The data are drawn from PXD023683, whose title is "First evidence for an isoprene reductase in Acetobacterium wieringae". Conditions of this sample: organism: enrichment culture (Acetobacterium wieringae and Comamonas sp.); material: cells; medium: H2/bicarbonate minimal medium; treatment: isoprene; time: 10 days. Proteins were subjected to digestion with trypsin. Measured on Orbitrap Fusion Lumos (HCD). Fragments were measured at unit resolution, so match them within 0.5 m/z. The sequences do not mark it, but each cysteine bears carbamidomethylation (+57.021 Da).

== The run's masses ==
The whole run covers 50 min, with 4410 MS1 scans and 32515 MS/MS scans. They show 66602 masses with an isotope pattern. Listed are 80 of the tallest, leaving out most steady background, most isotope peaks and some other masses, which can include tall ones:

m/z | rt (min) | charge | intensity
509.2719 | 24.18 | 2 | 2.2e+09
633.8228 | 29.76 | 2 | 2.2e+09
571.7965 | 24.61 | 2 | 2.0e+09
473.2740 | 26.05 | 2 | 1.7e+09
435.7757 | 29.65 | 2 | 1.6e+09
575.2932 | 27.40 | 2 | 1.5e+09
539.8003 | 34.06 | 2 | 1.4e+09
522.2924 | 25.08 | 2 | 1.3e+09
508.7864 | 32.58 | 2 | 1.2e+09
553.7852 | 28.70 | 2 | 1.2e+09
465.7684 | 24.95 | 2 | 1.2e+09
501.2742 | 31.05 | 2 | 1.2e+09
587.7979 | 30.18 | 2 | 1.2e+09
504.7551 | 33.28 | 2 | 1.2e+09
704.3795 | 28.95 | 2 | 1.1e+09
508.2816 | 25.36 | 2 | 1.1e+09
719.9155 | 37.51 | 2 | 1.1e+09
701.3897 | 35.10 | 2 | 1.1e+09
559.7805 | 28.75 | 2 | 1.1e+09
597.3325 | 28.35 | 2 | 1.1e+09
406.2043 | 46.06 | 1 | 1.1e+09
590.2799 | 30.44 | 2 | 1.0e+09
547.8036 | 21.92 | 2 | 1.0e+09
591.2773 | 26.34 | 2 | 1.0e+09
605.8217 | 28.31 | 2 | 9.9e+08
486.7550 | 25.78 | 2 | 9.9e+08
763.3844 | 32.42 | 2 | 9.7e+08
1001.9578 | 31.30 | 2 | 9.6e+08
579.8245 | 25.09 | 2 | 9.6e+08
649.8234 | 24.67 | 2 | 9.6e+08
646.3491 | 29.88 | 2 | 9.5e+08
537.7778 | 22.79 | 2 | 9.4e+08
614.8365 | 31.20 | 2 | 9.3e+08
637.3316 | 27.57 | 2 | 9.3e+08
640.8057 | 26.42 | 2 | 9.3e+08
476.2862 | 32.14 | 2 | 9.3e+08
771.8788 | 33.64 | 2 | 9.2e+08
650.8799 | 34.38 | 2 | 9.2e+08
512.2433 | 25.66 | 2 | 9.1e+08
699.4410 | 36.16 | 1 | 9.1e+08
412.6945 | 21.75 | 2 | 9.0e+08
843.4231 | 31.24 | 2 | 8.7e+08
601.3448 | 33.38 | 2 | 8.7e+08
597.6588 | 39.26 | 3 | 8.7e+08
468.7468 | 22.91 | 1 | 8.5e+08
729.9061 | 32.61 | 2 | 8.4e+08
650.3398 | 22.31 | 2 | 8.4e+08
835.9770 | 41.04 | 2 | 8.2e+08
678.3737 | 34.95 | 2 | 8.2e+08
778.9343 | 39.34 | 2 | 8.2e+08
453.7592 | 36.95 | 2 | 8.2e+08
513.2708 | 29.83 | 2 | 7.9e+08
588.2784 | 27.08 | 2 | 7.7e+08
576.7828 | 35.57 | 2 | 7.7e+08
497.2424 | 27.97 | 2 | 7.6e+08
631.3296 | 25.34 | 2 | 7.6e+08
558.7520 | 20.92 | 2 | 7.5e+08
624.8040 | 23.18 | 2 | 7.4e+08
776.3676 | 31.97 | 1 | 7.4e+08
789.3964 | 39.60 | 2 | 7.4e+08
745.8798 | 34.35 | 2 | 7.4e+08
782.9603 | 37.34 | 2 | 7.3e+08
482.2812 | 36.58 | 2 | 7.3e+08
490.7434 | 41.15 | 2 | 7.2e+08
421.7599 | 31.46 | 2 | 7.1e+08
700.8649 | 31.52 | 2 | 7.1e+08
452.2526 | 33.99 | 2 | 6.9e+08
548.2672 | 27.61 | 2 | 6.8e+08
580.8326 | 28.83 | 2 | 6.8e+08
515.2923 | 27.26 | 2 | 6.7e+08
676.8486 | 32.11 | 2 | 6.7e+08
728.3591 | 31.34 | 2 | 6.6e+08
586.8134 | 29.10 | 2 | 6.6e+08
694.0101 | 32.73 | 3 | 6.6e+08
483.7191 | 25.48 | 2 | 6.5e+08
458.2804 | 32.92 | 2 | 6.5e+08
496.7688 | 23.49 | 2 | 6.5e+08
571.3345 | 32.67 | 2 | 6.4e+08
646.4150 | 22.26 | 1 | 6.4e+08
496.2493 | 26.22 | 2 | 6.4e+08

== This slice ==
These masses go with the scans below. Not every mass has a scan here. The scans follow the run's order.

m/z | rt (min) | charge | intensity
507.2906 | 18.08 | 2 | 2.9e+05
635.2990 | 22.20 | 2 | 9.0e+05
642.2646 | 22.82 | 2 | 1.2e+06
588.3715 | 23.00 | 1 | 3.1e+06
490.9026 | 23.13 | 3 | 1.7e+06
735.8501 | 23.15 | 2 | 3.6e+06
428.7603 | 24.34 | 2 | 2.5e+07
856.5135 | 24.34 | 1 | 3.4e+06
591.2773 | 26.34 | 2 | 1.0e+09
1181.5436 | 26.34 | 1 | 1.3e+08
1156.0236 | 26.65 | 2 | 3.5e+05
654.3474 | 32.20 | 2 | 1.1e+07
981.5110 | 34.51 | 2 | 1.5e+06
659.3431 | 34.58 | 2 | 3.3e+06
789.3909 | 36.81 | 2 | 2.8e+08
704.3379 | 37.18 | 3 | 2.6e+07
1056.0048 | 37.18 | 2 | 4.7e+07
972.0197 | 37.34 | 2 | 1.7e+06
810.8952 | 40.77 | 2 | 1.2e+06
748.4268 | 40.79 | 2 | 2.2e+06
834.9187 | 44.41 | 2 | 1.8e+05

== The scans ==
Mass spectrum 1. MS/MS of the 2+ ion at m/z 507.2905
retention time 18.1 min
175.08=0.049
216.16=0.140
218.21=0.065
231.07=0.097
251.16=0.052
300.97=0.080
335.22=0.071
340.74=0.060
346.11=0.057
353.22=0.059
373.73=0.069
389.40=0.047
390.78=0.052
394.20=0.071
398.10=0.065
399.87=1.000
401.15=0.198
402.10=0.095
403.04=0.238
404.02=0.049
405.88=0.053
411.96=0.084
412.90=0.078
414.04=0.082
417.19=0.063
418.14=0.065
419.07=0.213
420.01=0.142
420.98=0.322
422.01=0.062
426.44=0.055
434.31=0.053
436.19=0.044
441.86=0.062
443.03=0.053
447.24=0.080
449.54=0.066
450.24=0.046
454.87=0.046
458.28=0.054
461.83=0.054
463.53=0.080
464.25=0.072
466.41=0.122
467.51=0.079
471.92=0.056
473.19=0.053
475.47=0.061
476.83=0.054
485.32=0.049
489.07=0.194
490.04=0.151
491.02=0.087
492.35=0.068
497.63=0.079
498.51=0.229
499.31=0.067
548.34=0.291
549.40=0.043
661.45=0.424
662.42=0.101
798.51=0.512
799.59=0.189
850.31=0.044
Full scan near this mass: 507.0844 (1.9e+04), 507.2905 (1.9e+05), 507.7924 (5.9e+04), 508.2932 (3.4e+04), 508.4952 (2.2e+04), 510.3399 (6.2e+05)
Fragment annotation: 218.21: y2 +AK, 447.24: y4 +TQ, 548.34: y5 +T, 661.45: y6 +L, 798.51: y7 +H, 399.87: y7²⁺, 216.16: b2 +SK, 353.22: b3 +H, 466.41: b4 +L, 335.22: b3-H2O, 498.51: precursor-H2O²⁺, 662.42: y6 13C, 799.59: y7 13C
Proposed sequence: SKHLTTQAK (confidence 99%)

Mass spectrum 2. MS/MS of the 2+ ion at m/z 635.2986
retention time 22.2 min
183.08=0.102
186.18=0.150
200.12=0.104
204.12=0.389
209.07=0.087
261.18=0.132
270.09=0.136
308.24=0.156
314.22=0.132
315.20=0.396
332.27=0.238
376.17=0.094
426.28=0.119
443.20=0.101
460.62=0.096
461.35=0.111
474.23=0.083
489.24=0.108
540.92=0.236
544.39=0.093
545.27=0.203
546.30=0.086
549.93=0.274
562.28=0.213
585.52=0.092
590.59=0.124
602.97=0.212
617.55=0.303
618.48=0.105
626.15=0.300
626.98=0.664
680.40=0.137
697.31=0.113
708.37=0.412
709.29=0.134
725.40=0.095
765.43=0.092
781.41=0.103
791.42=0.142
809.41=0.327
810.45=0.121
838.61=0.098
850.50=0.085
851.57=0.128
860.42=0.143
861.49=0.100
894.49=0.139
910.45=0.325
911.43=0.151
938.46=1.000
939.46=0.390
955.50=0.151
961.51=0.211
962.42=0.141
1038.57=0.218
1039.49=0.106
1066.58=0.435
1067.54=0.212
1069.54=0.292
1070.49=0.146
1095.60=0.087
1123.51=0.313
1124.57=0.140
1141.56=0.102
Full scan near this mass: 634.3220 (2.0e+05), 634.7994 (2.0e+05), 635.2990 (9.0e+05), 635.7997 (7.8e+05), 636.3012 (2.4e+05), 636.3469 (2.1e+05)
Fragment annotation: 204.12: y2 +GK, 332.27: y3 +Q, 461.35: y4 +E, 562.28: y5 +T, 725.40: y6 +Y, 474.23: b4, 545.27: b5 +A, 708.37: b6 +Y, 809.41: b7 +T, 938.46: b8 +E, 1066.58: b9 +Q, 1123.51: b10 +G, 314.22: y3-H2O, 791.42: b7-H2O, 315.20: a3, 680.40: a6, 781.41: a7, 186.18: a2 or y2-H2O, 910.45: y8-NH3 or a8, 546.30: b5 13C, 709.29: b6 13C, 810.45: b7 13C, 939.46: b8 13C, 1067.54: b9 13C, 1124.57: b10 13C
Proposed sequence: GREMAYTEQGK (confidence 99%)

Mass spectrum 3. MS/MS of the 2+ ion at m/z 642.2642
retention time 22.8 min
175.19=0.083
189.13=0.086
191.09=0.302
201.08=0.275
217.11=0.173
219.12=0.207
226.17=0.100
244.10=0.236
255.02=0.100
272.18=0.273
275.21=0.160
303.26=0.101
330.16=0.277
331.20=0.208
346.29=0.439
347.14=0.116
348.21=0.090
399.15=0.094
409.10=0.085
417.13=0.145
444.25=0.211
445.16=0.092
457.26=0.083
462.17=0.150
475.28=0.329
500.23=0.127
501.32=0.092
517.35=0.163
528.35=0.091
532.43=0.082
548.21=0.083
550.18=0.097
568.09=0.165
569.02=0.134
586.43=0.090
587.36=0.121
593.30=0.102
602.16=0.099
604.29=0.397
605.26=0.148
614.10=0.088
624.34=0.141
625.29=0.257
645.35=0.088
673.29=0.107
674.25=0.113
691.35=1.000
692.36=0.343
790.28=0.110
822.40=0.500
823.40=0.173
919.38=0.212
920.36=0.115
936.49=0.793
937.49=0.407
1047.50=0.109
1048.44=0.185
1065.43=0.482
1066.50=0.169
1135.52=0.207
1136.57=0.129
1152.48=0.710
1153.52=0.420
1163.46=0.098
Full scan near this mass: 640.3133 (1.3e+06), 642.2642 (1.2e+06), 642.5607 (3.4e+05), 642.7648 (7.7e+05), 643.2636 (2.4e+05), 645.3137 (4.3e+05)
Fragment annotation: 275.21: y2 +QK, 346.29: y3 +A, 475.28: y4 +E, 604.29: y5 +E, 691.35: y6 +S, 822.40: y7 +M, 936.49: y8 +N, 1065.43: y9 +E, 1152.48: y10 +S, 219.12: b2 +MS, 462.17: b4 +EN, 593.30: b5 +M, 457.26: y4-H2O, 673.29: y6-H2O, 919.38: y8-NH3, 1047.50: y9-H2O, 1048.44: y9-NH3, 1135.52: y10-NH3, 201.08: b2-H2O, 330.16: b3-H2O, 444.25: b4-H2O, 191.09: a2, 605.26: y5 13C, 692.36: y6 13C, 823.40: y7 13C, 937.49: y8 13C, 1066.50: y9 13C, 1136.57: y10-NH3 13C, 1153.52: y10 13C
Proposed sequence: MSENMSEEAQK (confidence 99%)

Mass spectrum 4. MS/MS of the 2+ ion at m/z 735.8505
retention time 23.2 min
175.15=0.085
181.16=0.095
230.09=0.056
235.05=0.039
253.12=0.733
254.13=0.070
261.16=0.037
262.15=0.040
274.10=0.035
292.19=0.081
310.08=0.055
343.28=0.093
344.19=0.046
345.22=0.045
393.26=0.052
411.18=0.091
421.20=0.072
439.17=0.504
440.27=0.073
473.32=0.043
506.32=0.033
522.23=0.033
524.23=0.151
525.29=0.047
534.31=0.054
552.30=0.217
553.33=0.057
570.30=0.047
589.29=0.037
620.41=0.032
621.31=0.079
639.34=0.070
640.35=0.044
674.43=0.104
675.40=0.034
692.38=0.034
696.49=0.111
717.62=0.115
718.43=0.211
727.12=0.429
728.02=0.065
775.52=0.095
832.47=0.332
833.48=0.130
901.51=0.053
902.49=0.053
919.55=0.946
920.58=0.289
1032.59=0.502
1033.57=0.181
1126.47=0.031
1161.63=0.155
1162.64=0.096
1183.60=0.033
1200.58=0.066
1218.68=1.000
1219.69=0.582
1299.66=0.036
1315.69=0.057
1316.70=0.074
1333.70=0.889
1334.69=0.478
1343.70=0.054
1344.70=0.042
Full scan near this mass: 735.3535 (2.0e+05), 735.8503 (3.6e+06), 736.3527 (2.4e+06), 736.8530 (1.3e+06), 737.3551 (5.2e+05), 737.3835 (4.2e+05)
Fragment annotation: 175.15: y1 +R, 473.32: y4 +QGL, 674.43: y6 +SN, 775.52: y7 +T, 832.47: y8 +G, 919.55: y9 +S, 1032.59: y10 +I, 1161.63: y11 +E, 1218.68: y12 +G, 1333.70: y13 +D, 253.12: b2 +HD, 310.08: b3 +G, 439.17: b4 +E, 552.30: b5 +I, 639.34: b6 +S, 696.49: b7 +G, 1126.47: b11, 1183.60: b12 +G, 570.30: y5-NH3, 901.51: y9-H2O, 902.49: y9-NH3, 1200.58: y12-H2O, 1315.69: y13-H2O, 1316.70: y13-NH3, 235.05: b2-H2O, 292.19: b3-H2O, 421.20: b4-H2O, 534.31: b5-H2O, 621.31: b6-H2O, 411.18: a4, 524.23: a5, 727.12: precursor-H2O²⁺, 440.27: b4 13C, 553.33: b5 13C, 675.40: y6 13C, 833.48: y8 13C, 920.58: y9 13C, 1033.57: y10 13C, 1162.64: y11 13C, 1219.69: y12 13C, 1334.69: y13 13C
Proposed sequence: HDGEISGTSNQGLR (confidence 99%)

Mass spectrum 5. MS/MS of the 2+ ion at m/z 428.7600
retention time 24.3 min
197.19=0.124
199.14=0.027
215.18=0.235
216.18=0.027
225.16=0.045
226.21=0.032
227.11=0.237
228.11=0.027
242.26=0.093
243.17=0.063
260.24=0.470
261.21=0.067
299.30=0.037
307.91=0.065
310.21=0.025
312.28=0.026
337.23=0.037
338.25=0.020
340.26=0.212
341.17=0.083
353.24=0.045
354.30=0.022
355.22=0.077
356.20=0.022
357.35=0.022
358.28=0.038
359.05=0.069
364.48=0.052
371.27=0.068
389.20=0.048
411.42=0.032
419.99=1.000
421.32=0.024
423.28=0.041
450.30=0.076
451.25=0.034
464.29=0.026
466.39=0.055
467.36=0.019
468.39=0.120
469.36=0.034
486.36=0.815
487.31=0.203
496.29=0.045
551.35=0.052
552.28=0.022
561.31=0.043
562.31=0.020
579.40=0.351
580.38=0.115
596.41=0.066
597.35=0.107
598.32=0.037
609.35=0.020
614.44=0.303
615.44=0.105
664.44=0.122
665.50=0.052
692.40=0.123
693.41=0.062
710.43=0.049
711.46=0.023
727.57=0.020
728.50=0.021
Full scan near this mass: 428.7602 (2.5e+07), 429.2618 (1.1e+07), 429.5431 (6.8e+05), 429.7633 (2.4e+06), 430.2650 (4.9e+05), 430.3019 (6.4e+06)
Fragment annotation: 260.24: y2 +IK, 389.20: y3 +E, 486.36: y4 +P, 614.44: y5 +K, 727.57: y6 +L, 468.39: b4, 597.35: b5 +E, 710.43: b6 +I, 242.26: y2-H2O, 596.41: y5-H2O, 225.16: b2-H2O, 353.24: b3-H2O, 450.30: b4-H2O, 579.40: b5-H2O, 692.40: b6-H2O, 215.18: a2, 419.99: precursor-H2O²⁺, 487.31: y4 13C, 598.32: b5 13C, 615.44: y5 13C, 711.46: b6 13C
Proposed sequence: ELKPEIK (confidence 99%)

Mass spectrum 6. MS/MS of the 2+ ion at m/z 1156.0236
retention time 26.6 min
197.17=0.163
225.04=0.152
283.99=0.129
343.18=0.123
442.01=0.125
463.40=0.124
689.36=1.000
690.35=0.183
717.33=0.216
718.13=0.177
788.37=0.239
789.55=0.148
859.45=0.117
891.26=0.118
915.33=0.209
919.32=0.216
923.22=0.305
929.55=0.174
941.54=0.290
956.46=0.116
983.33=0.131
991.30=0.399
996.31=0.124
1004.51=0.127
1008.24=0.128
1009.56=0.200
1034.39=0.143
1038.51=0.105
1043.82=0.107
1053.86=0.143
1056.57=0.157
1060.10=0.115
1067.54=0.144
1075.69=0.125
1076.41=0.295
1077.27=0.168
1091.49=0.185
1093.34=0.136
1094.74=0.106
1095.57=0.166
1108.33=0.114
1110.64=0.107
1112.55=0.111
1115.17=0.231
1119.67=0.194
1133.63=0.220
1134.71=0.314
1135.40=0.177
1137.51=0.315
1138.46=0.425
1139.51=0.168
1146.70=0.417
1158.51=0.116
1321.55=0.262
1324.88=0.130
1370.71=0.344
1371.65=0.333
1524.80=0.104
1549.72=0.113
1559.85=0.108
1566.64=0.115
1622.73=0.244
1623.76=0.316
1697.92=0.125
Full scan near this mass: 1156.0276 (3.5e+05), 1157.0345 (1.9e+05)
Fragment annotation: 463.40: y4, 689.36: y6 +PE, 788.37: y7 +V, 859.45: y8 +A, 1370.71: y13, 1112.55: y20²⁺, 225.04: b2 +SH, 941.54: b8, 1038.51: b9 +P, 1622.73: b15, 197.17: a2, 1146.70: precursor-H2O²⁺, 690.35: y6 13C, 789.55: y7 13C, 1371.65: y13 13C
Proposed sequence: SHPVEM(ox)EDPEGVEAVPETNTK (confidence 90%)

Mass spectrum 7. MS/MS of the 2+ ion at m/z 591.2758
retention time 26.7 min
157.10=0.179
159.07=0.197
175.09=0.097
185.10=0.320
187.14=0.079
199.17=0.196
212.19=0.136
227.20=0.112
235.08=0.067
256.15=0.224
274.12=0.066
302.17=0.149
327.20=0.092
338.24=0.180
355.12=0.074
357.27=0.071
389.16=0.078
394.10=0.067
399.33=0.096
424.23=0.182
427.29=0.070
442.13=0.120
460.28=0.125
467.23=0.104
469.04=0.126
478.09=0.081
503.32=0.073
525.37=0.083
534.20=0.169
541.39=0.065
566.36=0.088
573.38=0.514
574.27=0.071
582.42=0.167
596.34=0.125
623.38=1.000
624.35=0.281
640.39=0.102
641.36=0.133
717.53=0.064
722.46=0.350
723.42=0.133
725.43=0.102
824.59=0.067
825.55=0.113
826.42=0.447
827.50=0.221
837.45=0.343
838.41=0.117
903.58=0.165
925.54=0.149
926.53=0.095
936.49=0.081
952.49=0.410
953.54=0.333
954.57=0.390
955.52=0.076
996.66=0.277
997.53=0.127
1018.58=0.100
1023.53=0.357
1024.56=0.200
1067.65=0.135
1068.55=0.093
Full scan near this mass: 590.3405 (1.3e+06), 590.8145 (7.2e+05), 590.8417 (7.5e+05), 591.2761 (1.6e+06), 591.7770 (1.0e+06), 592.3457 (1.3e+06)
Fragment annotation: 175.09: y1 +R, 338.24: y2 +Y, 467.23: y3 +E, 566.36: y4 +V, 623.38: y5 +G, 722.46: y6 +V, 837.45: y7 +D, 952.49: y8 +D, 1023.53: y9 +A, 159.07: b2 +AS, 460.28: b5 +ADD, 157.10: y1-H2O, 503.32: y9-H2O²⁺, 212.19: b3-H2O, 327.20: b4-H2O, 442.13: b5-H2O, 541.39: b6-H2O, 826.42: b9-H2O, 582.42: precursor-H2O²⁺, 624.35: y5 13C, 723.42: y6 13C, 827.50: b9-H2O 13C, 838.41: y7 13C, 1024.56: y9 13C
Proposed sequence: ASADDVGVEYR (confidence 99%)

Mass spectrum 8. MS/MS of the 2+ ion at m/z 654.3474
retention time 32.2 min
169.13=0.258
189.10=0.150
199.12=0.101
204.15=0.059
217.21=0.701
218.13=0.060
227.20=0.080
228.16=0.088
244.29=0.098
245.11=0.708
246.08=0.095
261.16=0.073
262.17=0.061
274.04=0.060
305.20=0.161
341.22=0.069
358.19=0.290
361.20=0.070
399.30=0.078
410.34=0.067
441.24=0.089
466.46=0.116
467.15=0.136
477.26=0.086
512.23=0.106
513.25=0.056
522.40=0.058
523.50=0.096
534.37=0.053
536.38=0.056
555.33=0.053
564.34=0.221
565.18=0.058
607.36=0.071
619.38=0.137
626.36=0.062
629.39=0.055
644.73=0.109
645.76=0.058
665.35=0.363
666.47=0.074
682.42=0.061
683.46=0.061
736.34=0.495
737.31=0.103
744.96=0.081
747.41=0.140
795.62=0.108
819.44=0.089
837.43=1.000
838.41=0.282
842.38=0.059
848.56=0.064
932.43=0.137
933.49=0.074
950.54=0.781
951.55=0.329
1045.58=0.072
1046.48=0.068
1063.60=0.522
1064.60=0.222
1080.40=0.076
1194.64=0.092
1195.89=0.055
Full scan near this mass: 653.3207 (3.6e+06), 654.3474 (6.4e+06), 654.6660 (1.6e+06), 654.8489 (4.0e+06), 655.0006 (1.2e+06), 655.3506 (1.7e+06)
Fragment annotation: 204.15: y2 +GK, 305.20: y3 +T, 477.26: y5 +GD, 564.34: y6 +S, 665.35: y7 +T, 736.34: y8 +A, 837.43: y9 +T, 950.54: y10 +L, 1063.60: y11 +I, 1194.64: y12 +M, 245.11: b2 +IM, 358.19: b3 +I, 819.44: y9-H2O, 932.43: y10-H2O, 1045.58: y11-H2O, 523.50: y11-H2O²⁺, 227.20: b2-H2O, 228.16: b2-NH3, 341.22: b3-NH3, 555.33: b5-NH3, 626.36: b6-NH3, 217.21: a2, 565.18: y6 13C, 666.47: y7 13C, 737.31: y8 13C, 838.41: y9 13C, 951.55: y10 13C, 1064.60: y11 13C
Proposed sequence: IMILTATSGDTGK (confidence 99%)

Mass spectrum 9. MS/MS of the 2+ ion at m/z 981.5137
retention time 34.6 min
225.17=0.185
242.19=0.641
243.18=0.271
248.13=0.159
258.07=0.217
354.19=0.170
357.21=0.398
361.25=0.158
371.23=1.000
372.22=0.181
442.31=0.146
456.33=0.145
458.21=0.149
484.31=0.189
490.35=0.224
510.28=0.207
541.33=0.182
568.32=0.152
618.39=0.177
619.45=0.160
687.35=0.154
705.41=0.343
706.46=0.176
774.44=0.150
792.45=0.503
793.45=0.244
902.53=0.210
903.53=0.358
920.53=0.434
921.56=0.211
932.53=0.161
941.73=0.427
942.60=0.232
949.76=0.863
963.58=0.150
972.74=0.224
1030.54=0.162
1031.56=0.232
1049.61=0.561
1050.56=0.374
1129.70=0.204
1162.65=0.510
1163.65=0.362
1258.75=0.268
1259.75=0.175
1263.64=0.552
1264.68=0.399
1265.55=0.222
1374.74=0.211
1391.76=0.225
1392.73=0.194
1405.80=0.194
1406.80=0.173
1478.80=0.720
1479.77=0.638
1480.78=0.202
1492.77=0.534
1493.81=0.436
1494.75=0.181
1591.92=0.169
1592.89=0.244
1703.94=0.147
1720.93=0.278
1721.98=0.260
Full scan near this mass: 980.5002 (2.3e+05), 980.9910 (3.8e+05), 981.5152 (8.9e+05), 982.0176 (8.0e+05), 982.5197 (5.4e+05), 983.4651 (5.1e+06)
Fragment annotation: 248.13: y2 +TK, 361.25: y3 +L, 490.35: y4 +E, 618.39: y5 +Q, 705.41: y6 +S, 792.45: y7 +S, 920.53: y8 +Q, 1049.61: y9 +E, 1162.65: y10 +L, 1263.64: y11 +T, 1391.76: y12 +Q, 1478.80: y13 +S, 1591.92: y14 +L, 1720.93: y15 +E, 242.19: b2 +LQ, 371.23: b3 +E, 484.31: b4 +L, 774.44: y7-H2O, 902.53: y8-H2O, 903.53: y8-NH3, 1031.56: y9-H2O, 1374.74: y12-NH3, 1703.94: y15-NH3, 225.17: b2-NH3, 354.19: b3-NH3, 456.33: a4, 687.35: y6-H2O or y12-H2O²⁺, 972.74: precursor-H2O²⁺, 372.22: b3 13C, 706.46: y6 13C, 793.45: y7 13C, 921.56: y8 13C, 1050.56: y9 13C, 1163.65: y10 13C, 1264.68: y11 13C, 1392.73: y12 13C, 1479.77: y13 13C, 1721.98: y15 13C
Proposed sequence: LQELSQTLEQSSQELTK (confidence 90%)

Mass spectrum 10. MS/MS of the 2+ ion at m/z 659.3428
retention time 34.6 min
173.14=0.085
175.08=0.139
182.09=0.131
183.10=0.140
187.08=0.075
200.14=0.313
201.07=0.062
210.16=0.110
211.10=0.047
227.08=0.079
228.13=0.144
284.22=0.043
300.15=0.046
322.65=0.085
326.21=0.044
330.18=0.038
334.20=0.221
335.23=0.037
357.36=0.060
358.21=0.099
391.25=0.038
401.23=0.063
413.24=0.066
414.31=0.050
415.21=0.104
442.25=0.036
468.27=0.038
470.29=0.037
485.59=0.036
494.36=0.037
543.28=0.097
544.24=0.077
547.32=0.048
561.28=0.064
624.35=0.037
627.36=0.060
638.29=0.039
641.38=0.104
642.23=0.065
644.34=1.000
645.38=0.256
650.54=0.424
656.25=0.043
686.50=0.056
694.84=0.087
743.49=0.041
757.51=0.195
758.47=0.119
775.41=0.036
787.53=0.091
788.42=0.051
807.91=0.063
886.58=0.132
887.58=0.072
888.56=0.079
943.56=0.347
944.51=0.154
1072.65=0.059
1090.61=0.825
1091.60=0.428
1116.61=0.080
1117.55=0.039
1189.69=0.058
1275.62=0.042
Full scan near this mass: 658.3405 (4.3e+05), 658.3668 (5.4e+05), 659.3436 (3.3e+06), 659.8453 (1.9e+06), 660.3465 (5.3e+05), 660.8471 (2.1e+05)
Fragment annotation: 175.08: y1 +R, 391.25: y3 +TD, 547.32: y5 +GV, 644.34: y6 +P, 322.65: y6²⁺, 757.51: y7 +I, 886.58: y8 +E, 943.56: y9 +G, 1090.61: y10 +F, 1189.69: y11 +V, 228.13: b2 +QV, 561.28: b5 +FGE, 627.36: y6-NH3, 1072.65: y10-H2O, 210.16: b2-H2O, 357.36: b3-H2O, 358.21: b3-NH3, 415.21: b4-NH3, 543.28: b5-H2O, 200.14: a2, 743.49: a7, 650.54: precursor-H2O²⁺, 645.38: y6 13C, 758.47: y7 13C, 887.58: y8 13C, 944.51: y9 13C, 1091.60: y10 13C
Proposed sequence: QVFGEIPGVTDR (confidence 99%)

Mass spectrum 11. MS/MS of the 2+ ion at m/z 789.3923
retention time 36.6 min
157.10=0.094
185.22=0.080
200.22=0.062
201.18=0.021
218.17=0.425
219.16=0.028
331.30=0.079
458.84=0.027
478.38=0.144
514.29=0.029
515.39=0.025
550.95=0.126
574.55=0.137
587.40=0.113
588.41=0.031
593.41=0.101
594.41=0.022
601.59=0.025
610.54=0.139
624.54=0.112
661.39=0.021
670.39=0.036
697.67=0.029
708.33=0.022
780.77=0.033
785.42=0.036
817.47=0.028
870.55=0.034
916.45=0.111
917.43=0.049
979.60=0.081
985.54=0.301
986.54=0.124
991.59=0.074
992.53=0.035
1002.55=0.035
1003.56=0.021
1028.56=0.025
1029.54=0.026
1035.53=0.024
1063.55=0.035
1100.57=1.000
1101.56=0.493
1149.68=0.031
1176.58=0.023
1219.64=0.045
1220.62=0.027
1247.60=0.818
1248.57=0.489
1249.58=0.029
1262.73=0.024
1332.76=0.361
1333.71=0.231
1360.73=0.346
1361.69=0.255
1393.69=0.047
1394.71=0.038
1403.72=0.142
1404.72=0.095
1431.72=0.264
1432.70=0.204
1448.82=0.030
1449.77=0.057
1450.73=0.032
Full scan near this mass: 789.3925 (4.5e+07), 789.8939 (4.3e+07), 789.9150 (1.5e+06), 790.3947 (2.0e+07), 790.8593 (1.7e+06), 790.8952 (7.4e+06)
Fragment annotation: 218.17: y2 +AK, 331.30: y3 +I, 478.38: y4 +F, 593.41: y5 +D, 708.33: y6 +D, 991.59: y8 +PW, 574.55: y9²⁺ +R, 1262.73: y10 +D, 1393.69: y11 +M, 185.22: b2 +AL, 587.40: b5 +MDR, 870.55: b7 +PW, 985.54: b8 +D, 1100.57: b9 +D, 550.95: b9²⁺, 1247.60: b10 +F, 624.54: b10²⁺, 1360.73: b11 +I, 1431.72: b12 +A, 200.22: y2-H2O, 157.10: a2, 1219.64: a10, 1332.76: a11, 1403.72: a12, 588.41: b5 13C, 594.41: y5 13C, 986.54: b8 13C, 992.53: y8 13C, 1101.56: b9 13C, 1248.57: b10 13C, 1361.69: b11 13C, 1394.71: y11 13C, 1432.70: b12 13C
Proposed sequence: ALMDRPWDDFIAK (confidence 99%)

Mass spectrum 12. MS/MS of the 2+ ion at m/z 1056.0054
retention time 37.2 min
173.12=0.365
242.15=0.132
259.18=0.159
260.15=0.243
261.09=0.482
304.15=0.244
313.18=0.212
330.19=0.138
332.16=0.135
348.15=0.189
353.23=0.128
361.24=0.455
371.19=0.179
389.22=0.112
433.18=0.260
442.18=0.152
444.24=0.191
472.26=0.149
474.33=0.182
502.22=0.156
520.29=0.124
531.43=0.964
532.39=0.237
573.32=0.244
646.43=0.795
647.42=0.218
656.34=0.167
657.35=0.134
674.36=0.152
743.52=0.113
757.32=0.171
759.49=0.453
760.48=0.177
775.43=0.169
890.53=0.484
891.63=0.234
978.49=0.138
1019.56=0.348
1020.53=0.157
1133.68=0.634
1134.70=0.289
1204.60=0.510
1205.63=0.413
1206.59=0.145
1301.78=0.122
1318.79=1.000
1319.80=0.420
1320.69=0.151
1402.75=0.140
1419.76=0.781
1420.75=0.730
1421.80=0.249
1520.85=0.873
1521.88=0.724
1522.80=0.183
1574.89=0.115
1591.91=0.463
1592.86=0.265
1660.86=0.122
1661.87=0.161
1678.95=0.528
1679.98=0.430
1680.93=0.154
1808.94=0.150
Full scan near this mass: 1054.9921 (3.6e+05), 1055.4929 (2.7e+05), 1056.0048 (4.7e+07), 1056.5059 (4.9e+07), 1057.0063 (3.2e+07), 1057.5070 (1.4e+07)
Fragment annotation: 260.15: y2 +LK, 361.24: y3 +T, 474.33: y4 +L, 531.43: y5 +G, 646.43: y6 +D, 759.49: y7 +I, 890.53: y8 +M, 1019.56: y9 +E, 1133.68: y10 +N, 1204.60: y11 +A, 1318.79: y12 +N, 1419.76: y13 +T, 1520.85: y14 +T, 1591.91: y15 +A, 1678.95: y16 +S, 173.12: b2 +TA, 304.15: b3 +M, 433.18: b4 +E, 520.29: b5 +S, 978.49: b10, 242.15: y2-H2O, 1402.75: y13-NH3, 1574.89: y15-NH3, 1660.86: y16-H2O, 1661.87: y16-NH3, 502.22: b5-H2O, 573.32: b6-H2O, 674.36: b7-H2O, 775.43: b8-H2O, 532.39: y5 13C, 647.42: y6 13C, 760.48: y7 13C, 891.63: y8 13C, 1020.53: y9 13C, 1134.70: y10 13C, 1205.63: y11 13C, 1319.80: y12 13C, 1420.75: y13 13C, 1521.88: y14 13C, 1592.86: y15 13C, 1679.98: y16 13C
Proposed sequence: TAMESATTNANEMIDGLTLK (confidence 99%)

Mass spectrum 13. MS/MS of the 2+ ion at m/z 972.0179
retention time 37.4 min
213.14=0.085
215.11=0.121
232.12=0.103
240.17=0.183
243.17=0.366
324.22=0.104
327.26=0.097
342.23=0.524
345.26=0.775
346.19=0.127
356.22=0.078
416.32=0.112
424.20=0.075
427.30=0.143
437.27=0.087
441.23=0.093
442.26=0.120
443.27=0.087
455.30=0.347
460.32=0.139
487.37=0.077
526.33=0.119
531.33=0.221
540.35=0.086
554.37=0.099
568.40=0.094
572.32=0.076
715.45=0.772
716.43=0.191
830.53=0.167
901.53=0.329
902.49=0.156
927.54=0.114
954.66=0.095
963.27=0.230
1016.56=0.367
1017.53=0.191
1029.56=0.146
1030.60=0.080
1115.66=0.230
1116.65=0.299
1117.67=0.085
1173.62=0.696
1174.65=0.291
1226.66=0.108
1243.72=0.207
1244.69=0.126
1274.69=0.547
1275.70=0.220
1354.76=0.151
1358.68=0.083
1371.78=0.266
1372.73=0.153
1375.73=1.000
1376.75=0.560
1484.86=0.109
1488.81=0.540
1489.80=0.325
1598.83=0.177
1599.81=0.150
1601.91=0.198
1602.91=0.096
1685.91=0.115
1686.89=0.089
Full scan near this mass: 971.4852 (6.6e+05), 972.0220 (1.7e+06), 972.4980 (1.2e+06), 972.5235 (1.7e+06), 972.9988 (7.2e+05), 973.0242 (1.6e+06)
Fragment annotation: 232.12: y2 +GR, 345.26: y3 +L, 416.32: y4 +A, 487.37: y5 +A, 715.45: y7 +PM, 901.53: y9 +GE, 1029.56: y10 +Q, 1116.65: y11 +S, 1173.62: y12 +G, 1274.69: y13 +T, 1375.73: y14 +T, 1488.81: y15 +I, 1601.91: y16 +I, 243.17: b2 +EL, 342.23: b3 +V, 455.30: b4 +I, 568.40: b5 +I, 1598.83: b16, 327.26: y3-H2O, 442.26: y9-H2O²⁺, 1358.68: y14-NH3, 324.22: b3-H2O, 437.27: b4-H2O, 427.30: a4, 540.35: a5, 215.11: a2 or y2-NH3, 963.27: precursor-H2O²⁺, 716.43: y7 13C, 902.49: y9 13C, 1030.60: y10 13C, 1117.67: y11 13C, 1174.65: y12 13C, 1275.70: y13 13C, 1376.75: y14 13C, 1489.80: y15 13C, 1599.81: b16 13C, 1602.91: y16 13C
Proposed sequence: ELVIITTGSQGEPMAALGR (confidence 99%)

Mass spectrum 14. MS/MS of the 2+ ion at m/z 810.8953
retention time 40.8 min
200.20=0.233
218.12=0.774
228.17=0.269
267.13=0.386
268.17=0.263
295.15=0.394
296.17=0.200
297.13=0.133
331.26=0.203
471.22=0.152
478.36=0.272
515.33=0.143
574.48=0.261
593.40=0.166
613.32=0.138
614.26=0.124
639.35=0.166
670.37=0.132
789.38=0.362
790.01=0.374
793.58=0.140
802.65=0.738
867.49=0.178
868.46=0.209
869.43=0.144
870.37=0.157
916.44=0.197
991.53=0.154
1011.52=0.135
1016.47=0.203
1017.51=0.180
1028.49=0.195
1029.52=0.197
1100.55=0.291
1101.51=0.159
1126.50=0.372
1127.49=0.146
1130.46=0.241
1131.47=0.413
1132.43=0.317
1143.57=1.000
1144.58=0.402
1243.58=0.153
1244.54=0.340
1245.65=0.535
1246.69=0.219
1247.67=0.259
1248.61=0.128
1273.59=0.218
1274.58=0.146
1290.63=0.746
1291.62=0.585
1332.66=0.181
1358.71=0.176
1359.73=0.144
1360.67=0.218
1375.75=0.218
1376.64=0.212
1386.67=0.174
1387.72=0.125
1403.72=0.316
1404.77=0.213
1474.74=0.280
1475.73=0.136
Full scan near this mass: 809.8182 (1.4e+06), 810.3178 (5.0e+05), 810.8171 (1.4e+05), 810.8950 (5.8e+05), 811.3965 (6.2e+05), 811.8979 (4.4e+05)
Against scan 11, the neutral mass is about 43.01 Da heavier. Recurring here: scan 11's y2, y4, y5, y8 and y9²⁺. Moved by the same mass: scan 11's b2 to 228.17, b8 to 1028.49, b9 to 1143.57, b10 to 1290.63, b11 to 1403.72.
Fragment annotation: 218.12: y2 +AK, 478.36: y4 +FI, 593.40: y5 +D, 991.53: y8 +PWD, 574.48: y9²⁺ +R, 228.17: b2 +(carb)-AL, 1028.49: b8, 1143.57: b9 +D, 1290.63: b10 +F, 1403.72: b11 +I, 1474.74: b12 +A, 1245.65: y10-NH3, 613.32: b5-NH3, 1011.52: b8-NH3, 1126.50: b9-NH3, 1273.59: b10-NH3, 1386.67: b11-NH3, 200.20: a2 or y2-H2O, 331.26: y3 or a3, 1375.75: y11-H2O or a11, 1127.49: b9-NH3 13C, 1144.58: b9 13C, 1246.69: y10-NH3 13C, 1274.58: b10-NH3 13C, 1291.62: b10 13C, 1387.72: b11-NH3 13C, 1404.77: b11 13C, 1475.73: b12 13C
Proposed sequence: (carb)-ALMDRPWDDFIAK (confidence 70%)

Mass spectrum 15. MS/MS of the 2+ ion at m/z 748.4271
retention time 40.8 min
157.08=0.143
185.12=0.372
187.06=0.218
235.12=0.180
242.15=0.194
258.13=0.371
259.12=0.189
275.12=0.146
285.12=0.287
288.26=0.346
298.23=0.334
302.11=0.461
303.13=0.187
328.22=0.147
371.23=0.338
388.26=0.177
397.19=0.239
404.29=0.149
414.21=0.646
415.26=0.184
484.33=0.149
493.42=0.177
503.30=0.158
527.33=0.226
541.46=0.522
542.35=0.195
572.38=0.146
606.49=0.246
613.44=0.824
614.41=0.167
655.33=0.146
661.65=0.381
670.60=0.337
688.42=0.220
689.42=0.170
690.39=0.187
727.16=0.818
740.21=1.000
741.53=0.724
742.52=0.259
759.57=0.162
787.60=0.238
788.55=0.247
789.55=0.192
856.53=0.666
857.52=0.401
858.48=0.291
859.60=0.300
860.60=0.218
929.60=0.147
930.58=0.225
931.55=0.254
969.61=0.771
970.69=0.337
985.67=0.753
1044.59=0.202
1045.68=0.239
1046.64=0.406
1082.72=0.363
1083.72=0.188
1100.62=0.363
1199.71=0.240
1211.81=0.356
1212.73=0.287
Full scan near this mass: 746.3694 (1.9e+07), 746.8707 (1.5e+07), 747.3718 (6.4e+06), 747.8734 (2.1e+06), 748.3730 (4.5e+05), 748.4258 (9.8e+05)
Fragment annotation: 288.26: y2 +LR, 613.44: y5 +PVE, 741.53: y6 +K, 371.23: y6²⁺, 856.53: y7 +D, 969.61: y8 +L, 1082.72: y9 +L, 1211.81: y10 +E, 606.49: y10²⁺, 670.60: y11²⁺ +Q, 157.08: b1 +(carb)-L, 285.12: b2 +Q, 414.21: b3 +E, 527.33: b4 +L, 397.19: b3-NH3, 661.65: b11²⁺ or y11-H2O²⁺, 415.26: b3 13C, 614.41: y5 13C, 742.52: y6 13C, 857.52: y7 13C, 970.69: y8 13C, 1083.72: y9 13C, 1212.73: y10 13C
Proposed sequence: (carb)-LQELLDKPVELR (confidence 85%)

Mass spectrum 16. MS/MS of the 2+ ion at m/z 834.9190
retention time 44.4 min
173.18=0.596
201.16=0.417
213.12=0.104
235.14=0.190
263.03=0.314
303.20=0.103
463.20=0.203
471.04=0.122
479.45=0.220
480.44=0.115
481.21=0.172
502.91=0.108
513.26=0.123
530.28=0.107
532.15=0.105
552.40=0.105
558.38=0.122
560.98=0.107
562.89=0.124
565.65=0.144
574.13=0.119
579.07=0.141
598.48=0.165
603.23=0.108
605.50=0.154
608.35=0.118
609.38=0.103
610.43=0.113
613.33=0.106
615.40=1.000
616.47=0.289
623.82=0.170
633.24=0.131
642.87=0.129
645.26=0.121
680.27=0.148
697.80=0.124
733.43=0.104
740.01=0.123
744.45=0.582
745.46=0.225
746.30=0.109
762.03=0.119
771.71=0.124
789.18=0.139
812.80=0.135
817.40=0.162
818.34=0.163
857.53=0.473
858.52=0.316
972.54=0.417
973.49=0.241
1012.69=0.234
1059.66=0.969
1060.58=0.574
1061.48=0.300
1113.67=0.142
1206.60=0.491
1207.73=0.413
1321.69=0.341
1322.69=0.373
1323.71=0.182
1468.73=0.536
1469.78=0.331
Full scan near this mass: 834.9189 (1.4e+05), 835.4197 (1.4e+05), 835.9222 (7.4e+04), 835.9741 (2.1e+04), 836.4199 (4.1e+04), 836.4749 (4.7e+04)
Fragment annotation: 615.40: y5, 744.45: y6 +E, 857.53: y7 +I, 972.54: y8 +D, 1059.66: y9 +S, 530.28: y9²⁺, 1206.60: y10 +F, 1321.69: y11 +D, 1468.73: y12 +F, 201.16: b2 +SI, 463.20: b4 +FD, 610.43: b5 +F, 173.18: a2, 616.47: y5 13C, 745.46: y6 13C, 858.52: y7 13C, 973.49: y8 13C, 1060.58: y9 13C, 1207.73: y10 13C, 1469.78: y12 13C
Proposed sequence: SIFDFSDIEPMLVR (confidence 99%)

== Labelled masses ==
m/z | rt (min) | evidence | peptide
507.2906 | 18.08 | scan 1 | SKHLTTQAK
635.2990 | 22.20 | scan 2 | GREMAYTEQGK
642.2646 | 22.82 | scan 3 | MSENMSEEAQK
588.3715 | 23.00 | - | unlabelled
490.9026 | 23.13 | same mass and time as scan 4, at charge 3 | HDGEISGTSNQGLR
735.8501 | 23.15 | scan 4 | HDGEISGTSNQGLR
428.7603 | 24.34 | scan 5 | ELKPEIK
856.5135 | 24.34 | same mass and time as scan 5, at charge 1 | ELKPEIK
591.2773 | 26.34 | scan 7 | ASADDVGVEYR
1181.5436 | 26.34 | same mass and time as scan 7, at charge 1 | ASADDVGVEYR
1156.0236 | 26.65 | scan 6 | SHPVEM(ox)EDPEGVEAVPETNTK
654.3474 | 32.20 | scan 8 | IMILTATSGDTGK
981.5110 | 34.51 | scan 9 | LQELSQTLEQSSQELTK
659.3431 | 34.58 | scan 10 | QVFGEIPGVTDR
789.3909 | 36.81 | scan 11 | ALMDRPWDDFIAK
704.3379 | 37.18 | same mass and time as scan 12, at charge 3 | TAMESATTNANEMIDGLTLK
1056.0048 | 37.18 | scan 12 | TAMESATTNANEMIDGLTLK
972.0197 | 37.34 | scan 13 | ELVIITTGSQGEPMAALGR
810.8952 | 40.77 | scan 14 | (carb)-ALMDRPWDDFIAK (uncertain)
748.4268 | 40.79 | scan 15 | (carb)-LQELLDKPVELR
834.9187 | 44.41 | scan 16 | SIFDFSDIEPMLVR